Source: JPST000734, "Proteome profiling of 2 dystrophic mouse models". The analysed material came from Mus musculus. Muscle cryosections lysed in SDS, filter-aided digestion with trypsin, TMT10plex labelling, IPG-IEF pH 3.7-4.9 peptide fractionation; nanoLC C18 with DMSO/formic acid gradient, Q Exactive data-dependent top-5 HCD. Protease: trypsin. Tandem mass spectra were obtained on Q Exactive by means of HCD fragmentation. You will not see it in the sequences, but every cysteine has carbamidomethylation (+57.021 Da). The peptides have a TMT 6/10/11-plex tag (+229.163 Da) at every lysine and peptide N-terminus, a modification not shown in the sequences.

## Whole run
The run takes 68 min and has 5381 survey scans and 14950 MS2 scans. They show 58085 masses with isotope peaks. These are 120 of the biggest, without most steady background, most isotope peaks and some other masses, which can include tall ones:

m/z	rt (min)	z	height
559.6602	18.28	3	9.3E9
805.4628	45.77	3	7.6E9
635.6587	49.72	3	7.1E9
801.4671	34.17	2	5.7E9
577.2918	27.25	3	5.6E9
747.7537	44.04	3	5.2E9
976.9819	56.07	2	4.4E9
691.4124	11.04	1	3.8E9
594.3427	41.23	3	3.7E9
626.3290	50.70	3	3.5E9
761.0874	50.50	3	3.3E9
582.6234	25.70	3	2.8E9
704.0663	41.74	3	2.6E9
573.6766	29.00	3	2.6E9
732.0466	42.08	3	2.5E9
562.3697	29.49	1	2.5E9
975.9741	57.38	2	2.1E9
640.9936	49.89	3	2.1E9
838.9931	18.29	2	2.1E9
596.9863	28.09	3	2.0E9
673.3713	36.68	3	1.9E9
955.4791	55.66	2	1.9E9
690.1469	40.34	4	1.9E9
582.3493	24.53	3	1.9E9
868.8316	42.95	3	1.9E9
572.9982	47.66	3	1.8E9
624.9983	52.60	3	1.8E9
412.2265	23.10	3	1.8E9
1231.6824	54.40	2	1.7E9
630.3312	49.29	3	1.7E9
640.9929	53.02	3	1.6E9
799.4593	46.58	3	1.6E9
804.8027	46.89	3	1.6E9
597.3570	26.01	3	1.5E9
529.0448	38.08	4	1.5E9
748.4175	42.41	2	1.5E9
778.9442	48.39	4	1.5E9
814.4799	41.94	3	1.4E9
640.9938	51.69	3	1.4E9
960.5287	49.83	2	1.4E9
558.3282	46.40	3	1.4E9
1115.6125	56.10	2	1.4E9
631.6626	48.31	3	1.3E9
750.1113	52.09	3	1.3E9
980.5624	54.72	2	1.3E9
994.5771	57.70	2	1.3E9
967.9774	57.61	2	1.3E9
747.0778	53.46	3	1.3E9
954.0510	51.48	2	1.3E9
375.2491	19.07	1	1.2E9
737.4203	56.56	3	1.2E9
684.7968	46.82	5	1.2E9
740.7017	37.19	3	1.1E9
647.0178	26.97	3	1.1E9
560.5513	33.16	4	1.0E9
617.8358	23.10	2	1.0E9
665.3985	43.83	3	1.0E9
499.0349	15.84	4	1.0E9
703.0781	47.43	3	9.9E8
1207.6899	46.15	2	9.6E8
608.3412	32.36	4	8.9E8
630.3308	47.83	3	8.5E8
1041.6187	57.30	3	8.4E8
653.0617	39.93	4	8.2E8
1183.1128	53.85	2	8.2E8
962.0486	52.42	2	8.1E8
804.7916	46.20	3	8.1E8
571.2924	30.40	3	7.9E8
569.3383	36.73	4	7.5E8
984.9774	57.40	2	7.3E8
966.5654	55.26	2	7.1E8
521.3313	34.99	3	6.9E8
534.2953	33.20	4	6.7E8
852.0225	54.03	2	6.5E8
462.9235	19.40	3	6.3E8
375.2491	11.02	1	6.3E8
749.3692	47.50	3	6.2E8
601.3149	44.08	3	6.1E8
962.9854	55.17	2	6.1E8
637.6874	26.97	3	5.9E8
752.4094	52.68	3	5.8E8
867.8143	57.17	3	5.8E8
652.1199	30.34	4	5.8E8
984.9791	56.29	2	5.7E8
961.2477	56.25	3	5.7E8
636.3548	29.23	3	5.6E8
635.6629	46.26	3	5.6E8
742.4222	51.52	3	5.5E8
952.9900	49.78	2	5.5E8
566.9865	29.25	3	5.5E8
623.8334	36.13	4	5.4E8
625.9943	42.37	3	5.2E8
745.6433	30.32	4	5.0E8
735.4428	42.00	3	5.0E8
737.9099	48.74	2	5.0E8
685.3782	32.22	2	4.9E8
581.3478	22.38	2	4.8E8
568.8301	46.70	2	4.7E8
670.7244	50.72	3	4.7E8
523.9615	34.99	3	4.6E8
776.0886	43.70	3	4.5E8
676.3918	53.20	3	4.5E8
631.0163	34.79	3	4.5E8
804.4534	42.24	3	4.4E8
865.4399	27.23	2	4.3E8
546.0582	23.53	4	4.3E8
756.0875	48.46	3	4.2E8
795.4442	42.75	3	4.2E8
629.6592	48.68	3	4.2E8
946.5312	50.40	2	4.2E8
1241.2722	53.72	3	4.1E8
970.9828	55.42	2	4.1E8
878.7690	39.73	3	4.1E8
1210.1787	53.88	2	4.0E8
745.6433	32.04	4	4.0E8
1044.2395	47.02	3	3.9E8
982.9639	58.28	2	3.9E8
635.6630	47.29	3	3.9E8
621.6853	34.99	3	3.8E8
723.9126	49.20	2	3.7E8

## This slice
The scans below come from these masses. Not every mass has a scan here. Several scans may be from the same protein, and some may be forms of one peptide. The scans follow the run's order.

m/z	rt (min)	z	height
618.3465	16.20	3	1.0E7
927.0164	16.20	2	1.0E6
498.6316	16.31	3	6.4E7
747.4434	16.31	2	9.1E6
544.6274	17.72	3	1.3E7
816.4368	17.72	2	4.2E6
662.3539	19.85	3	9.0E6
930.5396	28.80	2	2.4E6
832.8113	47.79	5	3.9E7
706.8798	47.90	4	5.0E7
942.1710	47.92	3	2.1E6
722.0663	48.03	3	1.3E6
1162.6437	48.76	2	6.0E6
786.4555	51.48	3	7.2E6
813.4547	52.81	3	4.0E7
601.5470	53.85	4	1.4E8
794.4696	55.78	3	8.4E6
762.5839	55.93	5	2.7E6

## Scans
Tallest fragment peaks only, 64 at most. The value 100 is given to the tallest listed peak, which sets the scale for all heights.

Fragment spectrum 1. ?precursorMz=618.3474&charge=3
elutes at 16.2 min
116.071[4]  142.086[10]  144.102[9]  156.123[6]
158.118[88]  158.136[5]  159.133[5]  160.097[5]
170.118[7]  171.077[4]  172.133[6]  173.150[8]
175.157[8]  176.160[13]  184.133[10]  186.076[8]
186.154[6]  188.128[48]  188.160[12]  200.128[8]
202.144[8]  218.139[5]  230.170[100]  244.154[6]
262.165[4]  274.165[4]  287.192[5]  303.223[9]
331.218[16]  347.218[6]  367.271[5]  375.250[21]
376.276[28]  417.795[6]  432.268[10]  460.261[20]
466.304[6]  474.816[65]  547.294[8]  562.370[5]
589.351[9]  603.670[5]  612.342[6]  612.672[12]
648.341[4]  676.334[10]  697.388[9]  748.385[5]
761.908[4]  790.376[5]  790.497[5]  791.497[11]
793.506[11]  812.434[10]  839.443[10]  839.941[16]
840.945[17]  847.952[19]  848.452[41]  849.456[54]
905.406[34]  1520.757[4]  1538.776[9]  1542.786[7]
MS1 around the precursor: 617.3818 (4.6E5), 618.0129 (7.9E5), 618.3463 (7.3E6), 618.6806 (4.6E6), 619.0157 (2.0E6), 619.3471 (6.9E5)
Candidate peptides:
1. TESENDNTKK (0.99)
From: PDZ and LIM domain protein 5 (Pdlim5, Q8CI51)
Marked peaks: 230.170 is whole tag, 303.223 is a1, 331.218 is b1, 367.271 is y2++, 376.276 is y1, 417.795 is y3++, 432.268 is a2, 460.261 is b2, 466.304 is y4-NH3++, 474.816 is y4++, 547.294 is b3, 589.351 is y6++, 612.342 is p-H2O+++, 612.672 is p-NH3+++, 648.341 is a4, 676.334 is b4, 697.388 is y8++, 761.908 is y9++, 790.376 is b5, 905.406 is b6

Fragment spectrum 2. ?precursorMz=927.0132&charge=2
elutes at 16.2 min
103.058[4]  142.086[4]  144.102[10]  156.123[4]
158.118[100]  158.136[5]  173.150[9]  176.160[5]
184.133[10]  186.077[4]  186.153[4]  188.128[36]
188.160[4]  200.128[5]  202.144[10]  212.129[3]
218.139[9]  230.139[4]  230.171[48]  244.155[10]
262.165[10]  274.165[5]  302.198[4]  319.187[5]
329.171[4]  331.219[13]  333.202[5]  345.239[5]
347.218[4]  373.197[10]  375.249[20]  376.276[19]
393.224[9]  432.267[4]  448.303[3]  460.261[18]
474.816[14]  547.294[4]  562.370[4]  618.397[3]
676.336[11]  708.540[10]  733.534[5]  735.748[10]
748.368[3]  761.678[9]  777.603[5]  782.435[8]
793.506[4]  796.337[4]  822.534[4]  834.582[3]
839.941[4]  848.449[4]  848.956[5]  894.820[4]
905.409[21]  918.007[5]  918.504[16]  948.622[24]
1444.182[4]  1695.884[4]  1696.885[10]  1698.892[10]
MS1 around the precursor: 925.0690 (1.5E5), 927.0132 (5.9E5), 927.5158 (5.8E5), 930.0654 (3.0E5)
The same neutral mass as scan 1, at another charge and at about the same time. The peaks in common include scan 1's b1, b2, b3, b4, b6 and y1.
Candidate peptides:
1. TESENDNTKK (0.99)
From: PDZ and LIM domain protein 5 (Pdlim5, Q8CI51)
Marked peaks: 230.171 is whole tag, 331.219 is b1, 376.276 is y1, 432.267 is a2, 460.261 is b2, 547.294 is b3, 676.336 is b4, 733.534 is y2, 834.582 is y3, 905.409 is b6, 918.007 is p-H2O++, 918.504 is p-NH3++, 948.622 is y4

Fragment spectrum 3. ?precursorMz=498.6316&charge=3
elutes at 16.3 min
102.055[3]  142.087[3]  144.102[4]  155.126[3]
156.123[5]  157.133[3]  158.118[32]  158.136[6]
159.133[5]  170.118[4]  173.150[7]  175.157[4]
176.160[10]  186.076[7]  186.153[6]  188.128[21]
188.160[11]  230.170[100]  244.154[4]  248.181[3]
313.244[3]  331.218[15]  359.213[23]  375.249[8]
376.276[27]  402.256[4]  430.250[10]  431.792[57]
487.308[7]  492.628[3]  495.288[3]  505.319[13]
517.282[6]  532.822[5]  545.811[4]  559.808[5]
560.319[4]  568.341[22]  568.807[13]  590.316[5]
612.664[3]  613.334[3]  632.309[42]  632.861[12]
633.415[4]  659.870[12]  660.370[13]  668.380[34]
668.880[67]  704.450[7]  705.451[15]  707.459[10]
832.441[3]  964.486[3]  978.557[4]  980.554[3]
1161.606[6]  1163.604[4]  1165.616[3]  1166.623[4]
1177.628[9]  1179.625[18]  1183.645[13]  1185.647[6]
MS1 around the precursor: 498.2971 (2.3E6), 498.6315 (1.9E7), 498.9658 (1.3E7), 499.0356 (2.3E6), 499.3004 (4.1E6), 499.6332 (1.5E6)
Candidate peptides:
1. EASDKEK (0.99)
From: Phosphatidylinositol 5-phosphate 4-kinase type-2 beta (Pip4k2b, Q80XI4) (or a close relative)
Marked peaks: 102.055 is E immonium, 230.170 is whole tag, 331.218 is a1, 359.213 is b1, 376.276 is y1, 402.256 is a2, 430.250 is b2, 431.792 is y3++, 487.308 is y2-H2O, 492.628 is p-H2O+++, 495.288 is b5++, 505.319 is y2, 517.282 is b3, 532.822 is y5++, 559.808 is b6++, 568.341 is y6++, 632.309 is b4

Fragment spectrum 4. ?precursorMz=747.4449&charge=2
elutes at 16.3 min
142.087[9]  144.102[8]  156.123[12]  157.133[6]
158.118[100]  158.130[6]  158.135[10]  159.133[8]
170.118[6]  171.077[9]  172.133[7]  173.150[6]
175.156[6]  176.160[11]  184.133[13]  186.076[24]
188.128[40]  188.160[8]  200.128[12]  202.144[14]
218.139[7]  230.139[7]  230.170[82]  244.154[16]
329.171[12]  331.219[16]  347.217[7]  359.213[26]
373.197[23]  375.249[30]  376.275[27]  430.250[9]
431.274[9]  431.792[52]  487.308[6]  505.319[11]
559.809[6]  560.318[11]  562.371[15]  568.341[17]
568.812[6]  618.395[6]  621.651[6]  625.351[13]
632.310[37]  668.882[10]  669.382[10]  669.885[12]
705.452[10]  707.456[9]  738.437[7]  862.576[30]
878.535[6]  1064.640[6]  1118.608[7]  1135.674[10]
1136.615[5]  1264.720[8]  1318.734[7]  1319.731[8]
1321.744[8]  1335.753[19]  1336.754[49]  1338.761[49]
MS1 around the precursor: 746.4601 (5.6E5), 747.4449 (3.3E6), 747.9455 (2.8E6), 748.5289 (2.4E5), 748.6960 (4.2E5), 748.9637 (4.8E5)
Same neutral mass as scan 3, in a different charge state and at about the same time. Shared peaks include that scan's b1, b2, b4, b6++, y1, y2 and y6++.
Candidate peptides:
1. EASDKEK (0.95)
From: Phosphatidylinositol 5-phosphate 4-kinase type-2 beta (Pip4k2b, Q80XI4) (or a close relative)
Marked peaks: 230.170 is whole tag, 331.219 is a1, 359.213 is b1, 376.275 is y1, 430.250 is b2, 487.308 is y2-H2O, 505.319 is y2, 559.809 is b6++, 568.341 is y6++, 632.310 is b4, 738.437 is p-H2O++, 862.576 is y3, 1064.640 is y5, 1118.608 is b6, 1135.674 is y6

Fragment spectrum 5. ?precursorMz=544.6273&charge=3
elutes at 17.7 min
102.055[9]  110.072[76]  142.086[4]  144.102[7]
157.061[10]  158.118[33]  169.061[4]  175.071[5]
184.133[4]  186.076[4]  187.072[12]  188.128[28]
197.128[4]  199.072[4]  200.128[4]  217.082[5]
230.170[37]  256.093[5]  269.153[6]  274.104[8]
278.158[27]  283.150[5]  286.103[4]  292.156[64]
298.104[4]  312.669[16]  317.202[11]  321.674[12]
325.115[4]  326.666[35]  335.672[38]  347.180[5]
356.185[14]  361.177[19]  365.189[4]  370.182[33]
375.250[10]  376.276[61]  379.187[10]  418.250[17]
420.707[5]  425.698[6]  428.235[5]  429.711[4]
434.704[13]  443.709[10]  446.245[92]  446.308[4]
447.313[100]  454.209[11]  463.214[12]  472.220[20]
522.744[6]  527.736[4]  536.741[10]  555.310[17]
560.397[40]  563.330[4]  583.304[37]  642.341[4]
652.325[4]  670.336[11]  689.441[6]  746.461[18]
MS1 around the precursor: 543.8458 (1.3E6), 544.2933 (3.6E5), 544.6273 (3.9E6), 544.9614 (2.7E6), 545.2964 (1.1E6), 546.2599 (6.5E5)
Candidate peptides:
1. SEHSSEGELAK (0.99)
From: Basigin (Bsg, P18572)
Marked peaks: 102.055 is E immonium, 110.072 is H immonium, 157.061 is int(SS-H2O), 169.061 is int(EG-H2O), 175.071 is int(SS), 187.072 is int(EG), 199.072 is int(SE-H2O), 217.082 is int(SE), 230.170 is whole tag, 256.093 is int(SEG-H2O), 274.104 is int(SEG), 283.150 is b3-H2O++, 292.156 is b3++, 317.202 is b1, 326.666 is b4-H2O++, 335.672 is b4++, 370.182 is b5-H2O++, 376.276 is y1, 379.187 is b5++, 418.250 is a2, 428.235 is b2-H2O, 434.704 is b6-H2O++, 443.709 is b6++, 446.245 is b2, 447.313 is y2, 463.214 is b7-H2O++, 472.220 is b7++, 527.736 is b8-H2O++, 536.741 is b8++, 555.310 is a3, 560.397 is y3, 583.304 is b3, 642.341 is a4, 652.325 is b4-H2O, 670.336 is b4, 689.441 is y4, 746.461 is y5

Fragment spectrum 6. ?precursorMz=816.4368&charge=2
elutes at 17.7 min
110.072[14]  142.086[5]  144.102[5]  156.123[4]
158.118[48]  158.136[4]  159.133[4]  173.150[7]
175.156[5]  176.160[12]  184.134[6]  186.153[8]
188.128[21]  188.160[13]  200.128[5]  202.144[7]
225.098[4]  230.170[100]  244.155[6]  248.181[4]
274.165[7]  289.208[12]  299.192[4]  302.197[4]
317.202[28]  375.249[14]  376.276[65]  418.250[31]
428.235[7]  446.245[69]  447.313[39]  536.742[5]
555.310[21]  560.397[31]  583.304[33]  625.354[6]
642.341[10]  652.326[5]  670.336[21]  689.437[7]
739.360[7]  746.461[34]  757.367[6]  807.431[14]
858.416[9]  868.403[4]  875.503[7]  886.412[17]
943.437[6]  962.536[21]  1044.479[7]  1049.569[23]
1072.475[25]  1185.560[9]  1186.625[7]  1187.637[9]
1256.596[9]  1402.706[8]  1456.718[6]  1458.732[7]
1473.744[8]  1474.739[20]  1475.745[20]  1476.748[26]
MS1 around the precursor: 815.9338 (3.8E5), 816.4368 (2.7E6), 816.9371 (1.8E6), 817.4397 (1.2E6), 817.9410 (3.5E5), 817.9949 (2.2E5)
Same neutral mass as scan 5, in a different charge state and at about the same time. The peaks in common include scan 5's b3, b4, b8++, y1, y2, y3, y4 and y5.
Candidate peptides:
1. SEHSSEGELAK (0.99)
From: Basigin (Bsg, P18572)
Marked peaks: 110.072 is H immonium, 225.098 is int(HS), 230.170 is whole tag, 289.208 is a1, 317.202 is b1, 376.276 is y1, 418.250 is a2, 428.235 is b2-H2O, 446.245 is b2, 447.313 is y2, 536.742 is b8++, 555.310 is a3, 560.397 is y3, 583.304 is b3, 642.341 is a4, 652.326 is b4-H2O, 670.336 is b4, 689.437 is y4, 739.360 is b5-H2O, 746.461 is y5, 757.367 is b5, 807.431 is p-H2O++, 858.416 is a6, 868.403 is b6-H2O, 875.503 is y6, 886.412 is b6, 943.437 is b7, 962.536 is y7, 1044.479 is a8, 1049.569 is y8, 1072.475 is b8, 1185.560 is b9, 1186.625 is y9, 1187.637 is y9 iso1, 1256.596 is b10

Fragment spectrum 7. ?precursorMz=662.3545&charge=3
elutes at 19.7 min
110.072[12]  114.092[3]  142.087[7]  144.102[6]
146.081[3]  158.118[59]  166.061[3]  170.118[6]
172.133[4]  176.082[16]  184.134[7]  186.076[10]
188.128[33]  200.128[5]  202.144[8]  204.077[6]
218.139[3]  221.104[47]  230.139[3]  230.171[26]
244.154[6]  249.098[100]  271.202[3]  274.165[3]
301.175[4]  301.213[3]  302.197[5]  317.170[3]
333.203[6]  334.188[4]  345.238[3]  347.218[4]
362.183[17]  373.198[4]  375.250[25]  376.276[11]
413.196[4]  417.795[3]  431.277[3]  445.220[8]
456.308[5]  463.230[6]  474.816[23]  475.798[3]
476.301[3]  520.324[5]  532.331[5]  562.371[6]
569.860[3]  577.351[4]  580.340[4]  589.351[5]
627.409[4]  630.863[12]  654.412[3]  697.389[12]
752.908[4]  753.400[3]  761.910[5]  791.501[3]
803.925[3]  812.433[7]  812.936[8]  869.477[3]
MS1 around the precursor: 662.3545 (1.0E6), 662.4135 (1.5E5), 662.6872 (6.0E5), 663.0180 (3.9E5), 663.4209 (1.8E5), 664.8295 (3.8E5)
Candidate peptides:
1. MTESENDNTKK isolated at M+1 (0.50)
2. MTESEN(deam)DNTKK (0.25)
The 1 Da shift has two readings: isotope or deamidation.
From: a variant or close relative of PDZ and LIM domain protein 5 (Pdlim5, Q8CI51), if the peptide is right
Marked peaks (top candidate): 230.171 is whole tag, 376.276 is y1, 417.795 is y3++, 474.816 is y4++, 532.331 is y5++, 589.351 is y6++, 697.389 is y8++, 752.908 is y9-H2O++, 753.400 is y9-NH3++, 761.910 is y9++, 803.925 is y10-NH3++, 812.433 is y10++, 812.936 is y10++ iso1

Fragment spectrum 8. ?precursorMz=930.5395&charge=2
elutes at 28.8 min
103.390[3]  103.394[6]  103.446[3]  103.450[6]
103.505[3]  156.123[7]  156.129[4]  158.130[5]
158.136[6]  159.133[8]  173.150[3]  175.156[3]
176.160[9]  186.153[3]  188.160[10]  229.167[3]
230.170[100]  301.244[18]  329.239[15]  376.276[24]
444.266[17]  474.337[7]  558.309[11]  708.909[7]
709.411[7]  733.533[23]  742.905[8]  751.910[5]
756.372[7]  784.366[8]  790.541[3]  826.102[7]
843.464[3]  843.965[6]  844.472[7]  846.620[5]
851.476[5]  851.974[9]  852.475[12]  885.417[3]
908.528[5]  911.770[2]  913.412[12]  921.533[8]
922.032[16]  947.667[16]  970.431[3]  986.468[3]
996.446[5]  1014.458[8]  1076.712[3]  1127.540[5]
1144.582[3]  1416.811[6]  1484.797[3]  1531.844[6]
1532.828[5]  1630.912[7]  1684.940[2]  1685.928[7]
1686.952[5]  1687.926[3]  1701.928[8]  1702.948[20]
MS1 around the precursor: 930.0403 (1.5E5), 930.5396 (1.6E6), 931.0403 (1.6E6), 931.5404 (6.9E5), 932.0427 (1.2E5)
Candidate peptides:
1. VDD(-h2o)NEETIKK (0.80)
2. VDDNE(-h2o)ETIKK (0.05)
These differ only in where the modification sits.
From: Adenylate kinase isoenzyme 1 (Ak1, Q9R0Y5)
Marked peaks (top candidate): 230.170 is whole tag, 301.244 is a1, 329.239 is b1, 376.276 is y1, 444.266 is b2, 708.909 is y8++, 709.411 is y8++ iso1, 733.533 is y2, 742.905 is b9++, 756.372 is a5, 784.366 is b5, 846.620 is y3, 885.417 is a6, 913.412 is b6, 921.533 is p-H2O++, 922.032 is p-NH3++, 947.667 is y4, 986.468 is a7, 996.446 is b7-H2O, 1014.458 is b7, 1076.712 is y5, 1127.540 is b8, 1416.811 is y8, 1484.797 is b9, 1531.844 is y9

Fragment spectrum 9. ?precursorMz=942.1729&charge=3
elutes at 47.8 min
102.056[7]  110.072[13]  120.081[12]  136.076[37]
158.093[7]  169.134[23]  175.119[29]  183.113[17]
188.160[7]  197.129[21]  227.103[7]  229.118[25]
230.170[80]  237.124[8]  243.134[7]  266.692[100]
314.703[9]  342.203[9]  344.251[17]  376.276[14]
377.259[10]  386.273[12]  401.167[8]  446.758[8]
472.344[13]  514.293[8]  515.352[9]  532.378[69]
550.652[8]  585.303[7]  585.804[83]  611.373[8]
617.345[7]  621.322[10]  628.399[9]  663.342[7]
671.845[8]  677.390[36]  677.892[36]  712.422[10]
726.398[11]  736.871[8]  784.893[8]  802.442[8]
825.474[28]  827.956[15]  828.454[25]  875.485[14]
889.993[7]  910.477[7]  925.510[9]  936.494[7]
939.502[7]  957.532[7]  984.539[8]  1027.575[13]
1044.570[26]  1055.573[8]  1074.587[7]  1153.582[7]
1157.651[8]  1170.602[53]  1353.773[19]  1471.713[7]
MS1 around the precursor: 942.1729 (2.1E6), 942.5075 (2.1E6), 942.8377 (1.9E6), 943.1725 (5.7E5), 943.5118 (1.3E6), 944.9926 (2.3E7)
Candidate peptides:
1. RLETYYN(deam)ATEPVISFYDKR (0.99)
From: Adenylate kinase isoenzyme 1 (Ak1, Q9R0Y5)
Marked peaks: 102.056 is E immonium, 120.081 is F immonium, 136.076 is Y immonium, 158.093 is y1-NH3, 169.134 is int(PV-CO), 175.119 is y1, 197.129 is int(PV), 227.103 is int(EP), 230.170 is whole tag, 243.134 is int(LE), 266.692 is y2++, 314.703 is b3++, 386.273 is b1, 446.758 is b5++, 515.352 is y2-NH3, 532.378 is y2, 585.804 is b7++, 611.373 is b3-NH3, 621.322 is b8++, 628.399 is b3, 671.845 is b9++, 677.390 is y9++, 677.892 is y9++ iso1, 712.422 is b4-NH3, 784.893 is b11++, 827.956 is y12++, 828.454 is y12++ iso1, 875.485 is b5-NH3, 936.494 is p-NH3+++, 957.532 is y5, 1027.575 is a6, 1044.570 is y6, 1055.573 is b6, 1153.582 is b7-NH3, 1157.651 is y7, 1170.602 is b7, 1353.773 is y9

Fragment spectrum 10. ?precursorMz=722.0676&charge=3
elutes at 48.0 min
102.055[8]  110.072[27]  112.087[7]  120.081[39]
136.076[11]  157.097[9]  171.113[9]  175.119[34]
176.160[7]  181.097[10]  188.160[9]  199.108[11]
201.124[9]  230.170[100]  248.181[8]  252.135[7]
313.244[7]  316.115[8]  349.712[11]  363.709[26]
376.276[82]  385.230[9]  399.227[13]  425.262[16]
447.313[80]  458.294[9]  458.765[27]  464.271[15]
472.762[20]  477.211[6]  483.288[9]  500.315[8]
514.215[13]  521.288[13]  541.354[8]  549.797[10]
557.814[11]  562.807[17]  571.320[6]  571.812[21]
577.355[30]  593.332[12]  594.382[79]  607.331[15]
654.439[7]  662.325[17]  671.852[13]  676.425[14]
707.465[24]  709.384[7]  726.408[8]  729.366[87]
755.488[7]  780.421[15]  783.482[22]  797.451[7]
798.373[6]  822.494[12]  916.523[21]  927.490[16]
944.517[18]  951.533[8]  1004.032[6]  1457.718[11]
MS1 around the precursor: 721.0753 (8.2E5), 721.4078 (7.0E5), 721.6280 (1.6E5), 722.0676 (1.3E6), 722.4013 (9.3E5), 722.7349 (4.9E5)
Candidate peptides:
1. NRPEAFPTAEDIFAK (0.99)
From: Mediator of RNA polymerase II transcription subunit 12 (Med12, A2AGH6)
Marked peaks: 102.055 is E immonium, 112.087 is R-NH3 immonium, 120.081 is F immonium, 171.113 is int(PT-CO), 181.097 is int(PT-H2O), 199.108 is int(PT), 230.170 is whole tag, 316.115 is int(AED), 363.709 is b4++, 376.276 is y1, 399.227 is b5++, 447.313 is y2, 472.762 is b6++, 483.288 is b2-NH3, 500.315 is b2, 514.215 is int(PTAED), 521.288 is b7++, 562.807 is b8-H2O++, 571.812 is b8++, 577.355 is y3-NH3, 594.382 is y3, 607.331 is b9++, 671.852 is b10++, 707.465 is y4, 709.384 is b4-NH3, 726.408 is b4, 729.366 is b11++, 780.421 is b5-NH3, 797.451 is b5, 822.494 is y5, 916.523 is a6, 927.490 is b6-NH3, 944.517 is b6, 951.533 is y6, 1457.718 is b11

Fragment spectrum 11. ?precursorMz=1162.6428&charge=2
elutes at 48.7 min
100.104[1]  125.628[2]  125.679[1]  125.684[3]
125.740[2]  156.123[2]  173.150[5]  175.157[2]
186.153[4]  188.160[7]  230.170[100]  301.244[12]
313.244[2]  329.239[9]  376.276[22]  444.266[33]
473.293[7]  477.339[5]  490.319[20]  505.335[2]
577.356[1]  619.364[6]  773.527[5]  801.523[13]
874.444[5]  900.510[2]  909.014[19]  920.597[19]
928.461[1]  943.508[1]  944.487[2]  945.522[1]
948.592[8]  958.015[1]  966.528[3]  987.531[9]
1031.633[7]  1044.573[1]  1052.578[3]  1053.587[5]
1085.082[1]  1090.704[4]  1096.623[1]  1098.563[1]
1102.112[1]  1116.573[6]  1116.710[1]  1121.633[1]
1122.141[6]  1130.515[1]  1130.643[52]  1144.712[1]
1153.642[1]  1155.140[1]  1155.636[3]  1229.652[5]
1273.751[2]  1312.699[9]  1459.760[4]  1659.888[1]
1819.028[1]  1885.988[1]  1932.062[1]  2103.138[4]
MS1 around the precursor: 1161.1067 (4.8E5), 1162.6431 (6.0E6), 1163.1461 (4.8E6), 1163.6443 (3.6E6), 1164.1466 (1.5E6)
Candidate peptides:
1. VDKFM(ox)IELD(-h2o)GTENK (0.75)
2. VDKFM(ox)IELDGT(-h2o)ENK (0.10)
These differ only in where the modification sits.
From: Beta-enolase (Eno3, P21550)
Marked peaks (top candidate): 230.170 is whole tag, 301.244 is a1, 329.239 is b1, 376.276 is y1, 444.266 is b2, 473.293 is y2-NH3, 490.319 is y2, 619.364 is y3, 773.527 is a3, 801.523 is b3, 874.444 is y6, 920.597 is a4, 948.592 is b4, 987.531 is y7, 1031.633 is b5-CH4SO, 1098.563 is y8-H2O, 1116.573 is y8, 1130.643 is p-CH4SO++, 1144.712 is b6-CH4SO, 1153.642 is p-H2O++, 1229.652 is y9, 1273.751 is b7-CH4SO, 1312.699 is y10-CH4SO, 1459.760 is y11-CH4SO

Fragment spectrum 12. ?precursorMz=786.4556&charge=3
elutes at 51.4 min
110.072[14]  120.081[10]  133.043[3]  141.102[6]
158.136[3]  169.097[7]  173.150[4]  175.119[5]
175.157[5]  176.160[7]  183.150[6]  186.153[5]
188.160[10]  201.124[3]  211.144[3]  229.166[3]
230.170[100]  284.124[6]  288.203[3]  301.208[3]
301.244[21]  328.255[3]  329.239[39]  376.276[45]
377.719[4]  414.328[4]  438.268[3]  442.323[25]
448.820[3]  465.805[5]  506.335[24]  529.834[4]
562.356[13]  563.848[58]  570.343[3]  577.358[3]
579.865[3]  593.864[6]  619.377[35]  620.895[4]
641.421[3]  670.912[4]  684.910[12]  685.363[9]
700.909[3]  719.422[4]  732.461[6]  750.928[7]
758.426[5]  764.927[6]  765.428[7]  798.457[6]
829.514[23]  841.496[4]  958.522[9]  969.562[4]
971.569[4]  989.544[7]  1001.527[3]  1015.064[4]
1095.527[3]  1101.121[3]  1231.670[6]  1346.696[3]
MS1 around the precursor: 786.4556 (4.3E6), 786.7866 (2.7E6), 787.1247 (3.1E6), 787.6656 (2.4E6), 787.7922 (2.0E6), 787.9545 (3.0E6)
Candidate peptides:
1. VLPKDDIECPLGWK (0.99)
From: Dysferlin (Dysf, Q9ESD7)
Marked peaks: 133.043 is C(cam) immonium, 183.150 is int(LP-CO), 211.144 is int(LP), 230.170 is whole tag, 301.244 is a1, 329.239 is b1, 376.276 is y1, 414.328 is a2, 442.323 is b2, 448.820 is b4++, 506.335 is b5++, 562.356 is y2, 563.848 is b6++, 570.343 is int(PKD), 619.377 is y3, 684.910 is b8++, 732.461 is y4, 764.927 is b9++, 765.428 is b9++ iso1, 798.457 is int(PKDDI), 829.514 is y5, 958.522 is y12++, 989.544 is y6, 1015.064 is y13++, 1231.670 is y8, 1346.696 is y9

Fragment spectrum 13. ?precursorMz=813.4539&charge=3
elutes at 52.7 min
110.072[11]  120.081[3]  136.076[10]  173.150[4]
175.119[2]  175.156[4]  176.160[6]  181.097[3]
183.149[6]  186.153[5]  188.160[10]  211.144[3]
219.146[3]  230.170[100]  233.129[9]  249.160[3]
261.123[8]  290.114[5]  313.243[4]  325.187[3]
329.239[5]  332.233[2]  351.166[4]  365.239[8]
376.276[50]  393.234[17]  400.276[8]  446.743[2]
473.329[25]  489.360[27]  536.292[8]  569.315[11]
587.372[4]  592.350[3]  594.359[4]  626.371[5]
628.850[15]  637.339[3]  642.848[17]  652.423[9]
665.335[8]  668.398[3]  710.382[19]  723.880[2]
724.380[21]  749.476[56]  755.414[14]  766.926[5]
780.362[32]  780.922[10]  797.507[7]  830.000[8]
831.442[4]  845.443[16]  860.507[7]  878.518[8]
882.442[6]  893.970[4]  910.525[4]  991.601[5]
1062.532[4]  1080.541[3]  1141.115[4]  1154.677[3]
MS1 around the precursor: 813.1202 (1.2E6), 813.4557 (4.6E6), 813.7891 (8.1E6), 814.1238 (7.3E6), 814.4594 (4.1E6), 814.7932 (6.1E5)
Candidate peptides:
1. YE(me)EDKFYLEPYLK (0.90)
From: Cytochrome b-c1 complex subunit 7 (Uqcrb, Q9D855)
Marked peaks: 120.081 is F immonium, 136.076 is Y immonium, 230.170 is whole tag, 233.129 is int(PY-CO), 261.123 is int(PY), 365.239 is a1, 376.276 is y1, 393.234 is b1, 489.360 is y2, 536.292 is b2, 569.315 is b5++, 637.339 is a3, 642.848 is b6++, 652.423 is y3, 665.335 is b3, 668.398 is int(KFY), 724.380 is b7++, 749.476 is y4, 780.362 is b4, 780.922 is b8++, 830.000 is y9++, 845.443 is b9++, 860.507 is y5-H2O, 878.518 is y5, 893.970 is b10++, 991.601 is y6

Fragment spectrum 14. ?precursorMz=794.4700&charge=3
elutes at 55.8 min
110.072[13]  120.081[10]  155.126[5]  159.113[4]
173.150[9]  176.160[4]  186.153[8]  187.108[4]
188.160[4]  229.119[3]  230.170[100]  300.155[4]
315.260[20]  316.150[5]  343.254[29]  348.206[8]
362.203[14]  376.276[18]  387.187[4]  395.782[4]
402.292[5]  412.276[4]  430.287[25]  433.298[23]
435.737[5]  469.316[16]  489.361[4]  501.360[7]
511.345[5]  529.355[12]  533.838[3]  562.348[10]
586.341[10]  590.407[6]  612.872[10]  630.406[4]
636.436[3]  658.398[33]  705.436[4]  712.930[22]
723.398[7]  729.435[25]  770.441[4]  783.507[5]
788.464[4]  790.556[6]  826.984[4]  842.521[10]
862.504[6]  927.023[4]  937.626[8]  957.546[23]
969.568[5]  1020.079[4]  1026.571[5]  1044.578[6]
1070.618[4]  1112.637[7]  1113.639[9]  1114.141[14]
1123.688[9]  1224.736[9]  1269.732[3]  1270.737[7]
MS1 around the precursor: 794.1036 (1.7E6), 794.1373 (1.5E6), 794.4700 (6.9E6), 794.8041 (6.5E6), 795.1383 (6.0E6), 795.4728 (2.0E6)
Candidate peptides:
1. LSVEALN(deam)SLTGEFKGK (0.99)
From: Creatine kinase M-type (Ckm, P07310)
Marked peaks: 120.081 is F immonium, 159.113 is int(SV-CO), 187.108 is int(SV), 229.119 is int(VE), 230.170 is whole tag, 300.155 is int(VEA), 315.260 is a1, 316.150 is int(SVE), 343.254 is b1, 376.276 is y1, 387.187 is int(SVEA), 395.782 is y3++, 402.292 is a2, 412.276 is b2-H2O, 430.287 is b2, 433.298 is y2, 469.316 is y4++, 501.360 is a3, 511.345 is b3-H2O, 529.355 is b3, 533.838 is y5++, 562.348 is y6++, 612.872 is y7++, 630.406 is a4, 658.398 is b4, 712.930 is y9++, 729.435 is b5, 770.441 is y10++, 788.464 is p-H2O+++, 790.556 is y3, 826.984 is y11++, 842.521 is b6, 862.504 is y12++, 927.023 is y13++, 937.626 is y4, 957.546 is b7, 1020.079 is y15++, 1026.571 is b8-H2O, 1044.578 is b8, 1123.688 is y6, 1224.736 is y7

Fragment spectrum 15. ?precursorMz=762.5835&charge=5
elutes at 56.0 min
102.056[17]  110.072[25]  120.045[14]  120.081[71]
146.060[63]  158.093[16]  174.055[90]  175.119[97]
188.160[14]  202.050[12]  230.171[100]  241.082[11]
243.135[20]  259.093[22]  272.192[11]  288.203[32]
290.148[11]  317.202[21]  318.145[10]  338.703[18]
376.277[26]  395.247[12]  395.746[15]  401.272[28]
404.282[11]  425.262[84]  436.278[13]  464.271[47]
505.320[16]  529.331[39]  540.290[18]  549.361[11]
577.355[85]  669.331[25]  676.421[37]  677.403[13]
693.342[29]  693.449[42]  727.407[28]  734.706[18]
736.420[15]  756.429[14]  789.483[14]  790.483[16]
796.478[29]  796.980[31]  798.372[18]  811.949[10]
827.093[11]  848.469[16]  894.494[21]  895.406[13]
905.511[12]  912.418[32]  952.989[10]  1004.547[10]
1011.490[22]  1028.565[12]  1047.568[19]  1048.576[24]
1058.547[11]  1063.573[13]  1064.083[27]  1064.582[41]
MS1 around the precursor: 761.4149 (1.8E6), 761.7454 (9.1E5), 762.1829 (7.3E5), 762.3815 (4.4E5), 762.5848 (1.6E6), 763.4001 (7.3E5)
Candidate peptides:
1. DWPDARGIWHNDN(deam)KSFLVWVNEEDHLR isolated at M+1 (0.55)
2. DWPDARGIWHN(deam)DNKSFLVWVNEEDHLR isolated at M+1 (0.25)
3. DWPDARGIWHNDNKSFLVWVNEEDHLR isolated at M+2 (0.05)
The 1 Da shift has two readings: isotope or deamidation.
From: Creatine kinase M-type (Ckm, P07310)
Marked peaks (top candidate): 102.056 is E immonium, 110.072 is H immonium, 120.081 is F immonium, 158.093 is y1-NH3, 175.119 is y1, 230.171 is whole tag, 288.203 is y2, 317.202 is a1, 425.262 is y3, 540.290 is y4, 669.331 is y5, 798.372 is y6, 912.418 is y7, 1011.490 is y8, 1058.547 is y15++

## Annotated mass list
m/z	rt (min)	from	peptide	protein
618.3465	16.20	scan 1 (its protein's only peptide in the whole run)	TESENDNTKK	Pdlim5 (rests on one peptide)
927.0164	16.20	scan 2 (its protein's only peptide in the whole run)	TESENDNTKK	Pdlim5 (rests on one peptide)
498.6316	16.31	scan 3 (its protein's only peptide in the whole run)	EASDKEK	Pip4k2b (or a close relative) (rests on one peptide)
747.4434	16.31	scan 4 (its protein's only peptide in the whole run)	EASDKEK	Pip4k2b (or a close relative) (rests on one peptide)
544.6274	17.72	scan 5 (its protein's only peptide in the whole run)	SEHSSEGELAK	Bsg (rests on one peptide)
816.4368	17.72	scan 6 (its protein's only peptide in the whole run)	SEHSSEGELAK	Bsg (rests on one peptide)
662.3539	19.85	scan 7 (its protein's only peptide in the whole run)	MTESENDNTKK isolated at M+1 (uncertain)	a variant or close relative of Pdlim5, if the peptide is right (rests on one peptide)
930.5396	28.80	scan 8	VDD(-h2o)NEETIKK (site uncertain)	Ak1
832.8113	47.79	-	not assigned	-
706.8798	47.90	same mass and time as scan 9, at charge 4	RLETYYN(deam)ATEPVISFYDKR	Ak1
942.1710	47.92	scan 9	RLETYYN(deam)ATEPVISFYDKR	Ak1
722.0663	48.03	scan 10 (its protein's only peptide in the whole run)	NRPEAFPTAEDIFAK	Med12 (rests on one peptide)
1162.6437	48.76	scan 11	VDKFM(ox)IELD(-h2o)GTENK (site uncertain)	Eno3
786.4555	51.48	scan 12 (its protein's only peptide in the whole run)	VLPKDDIECPLGWK	Dysf (rests on one peptide)
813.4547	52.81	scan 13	YE(me)EDKFYLEPYLK	Uqcrb
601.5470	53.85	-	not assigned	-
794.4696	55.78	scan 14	LSVEALN(deam)SLTGEFKGK	Ckm
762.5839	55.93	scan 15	DWPDARGIWHNDN(deam)KSFLVWVNEEDHLR isolated at M+1 (uncertain)	Ckm

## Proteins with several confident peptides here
- Scans 8 and 9: 2 peptides of Adenylate kinase isoenzyme 1 (Ak1, Q9R0Y5). These scans cover residues 139-167 of its 194 residues.
- Scans 14 and 15: 2 peptides of Creatine kinase M-type (Ckm, P07310). These scans cover residues 157-172 and 210-236 of its 381 residues.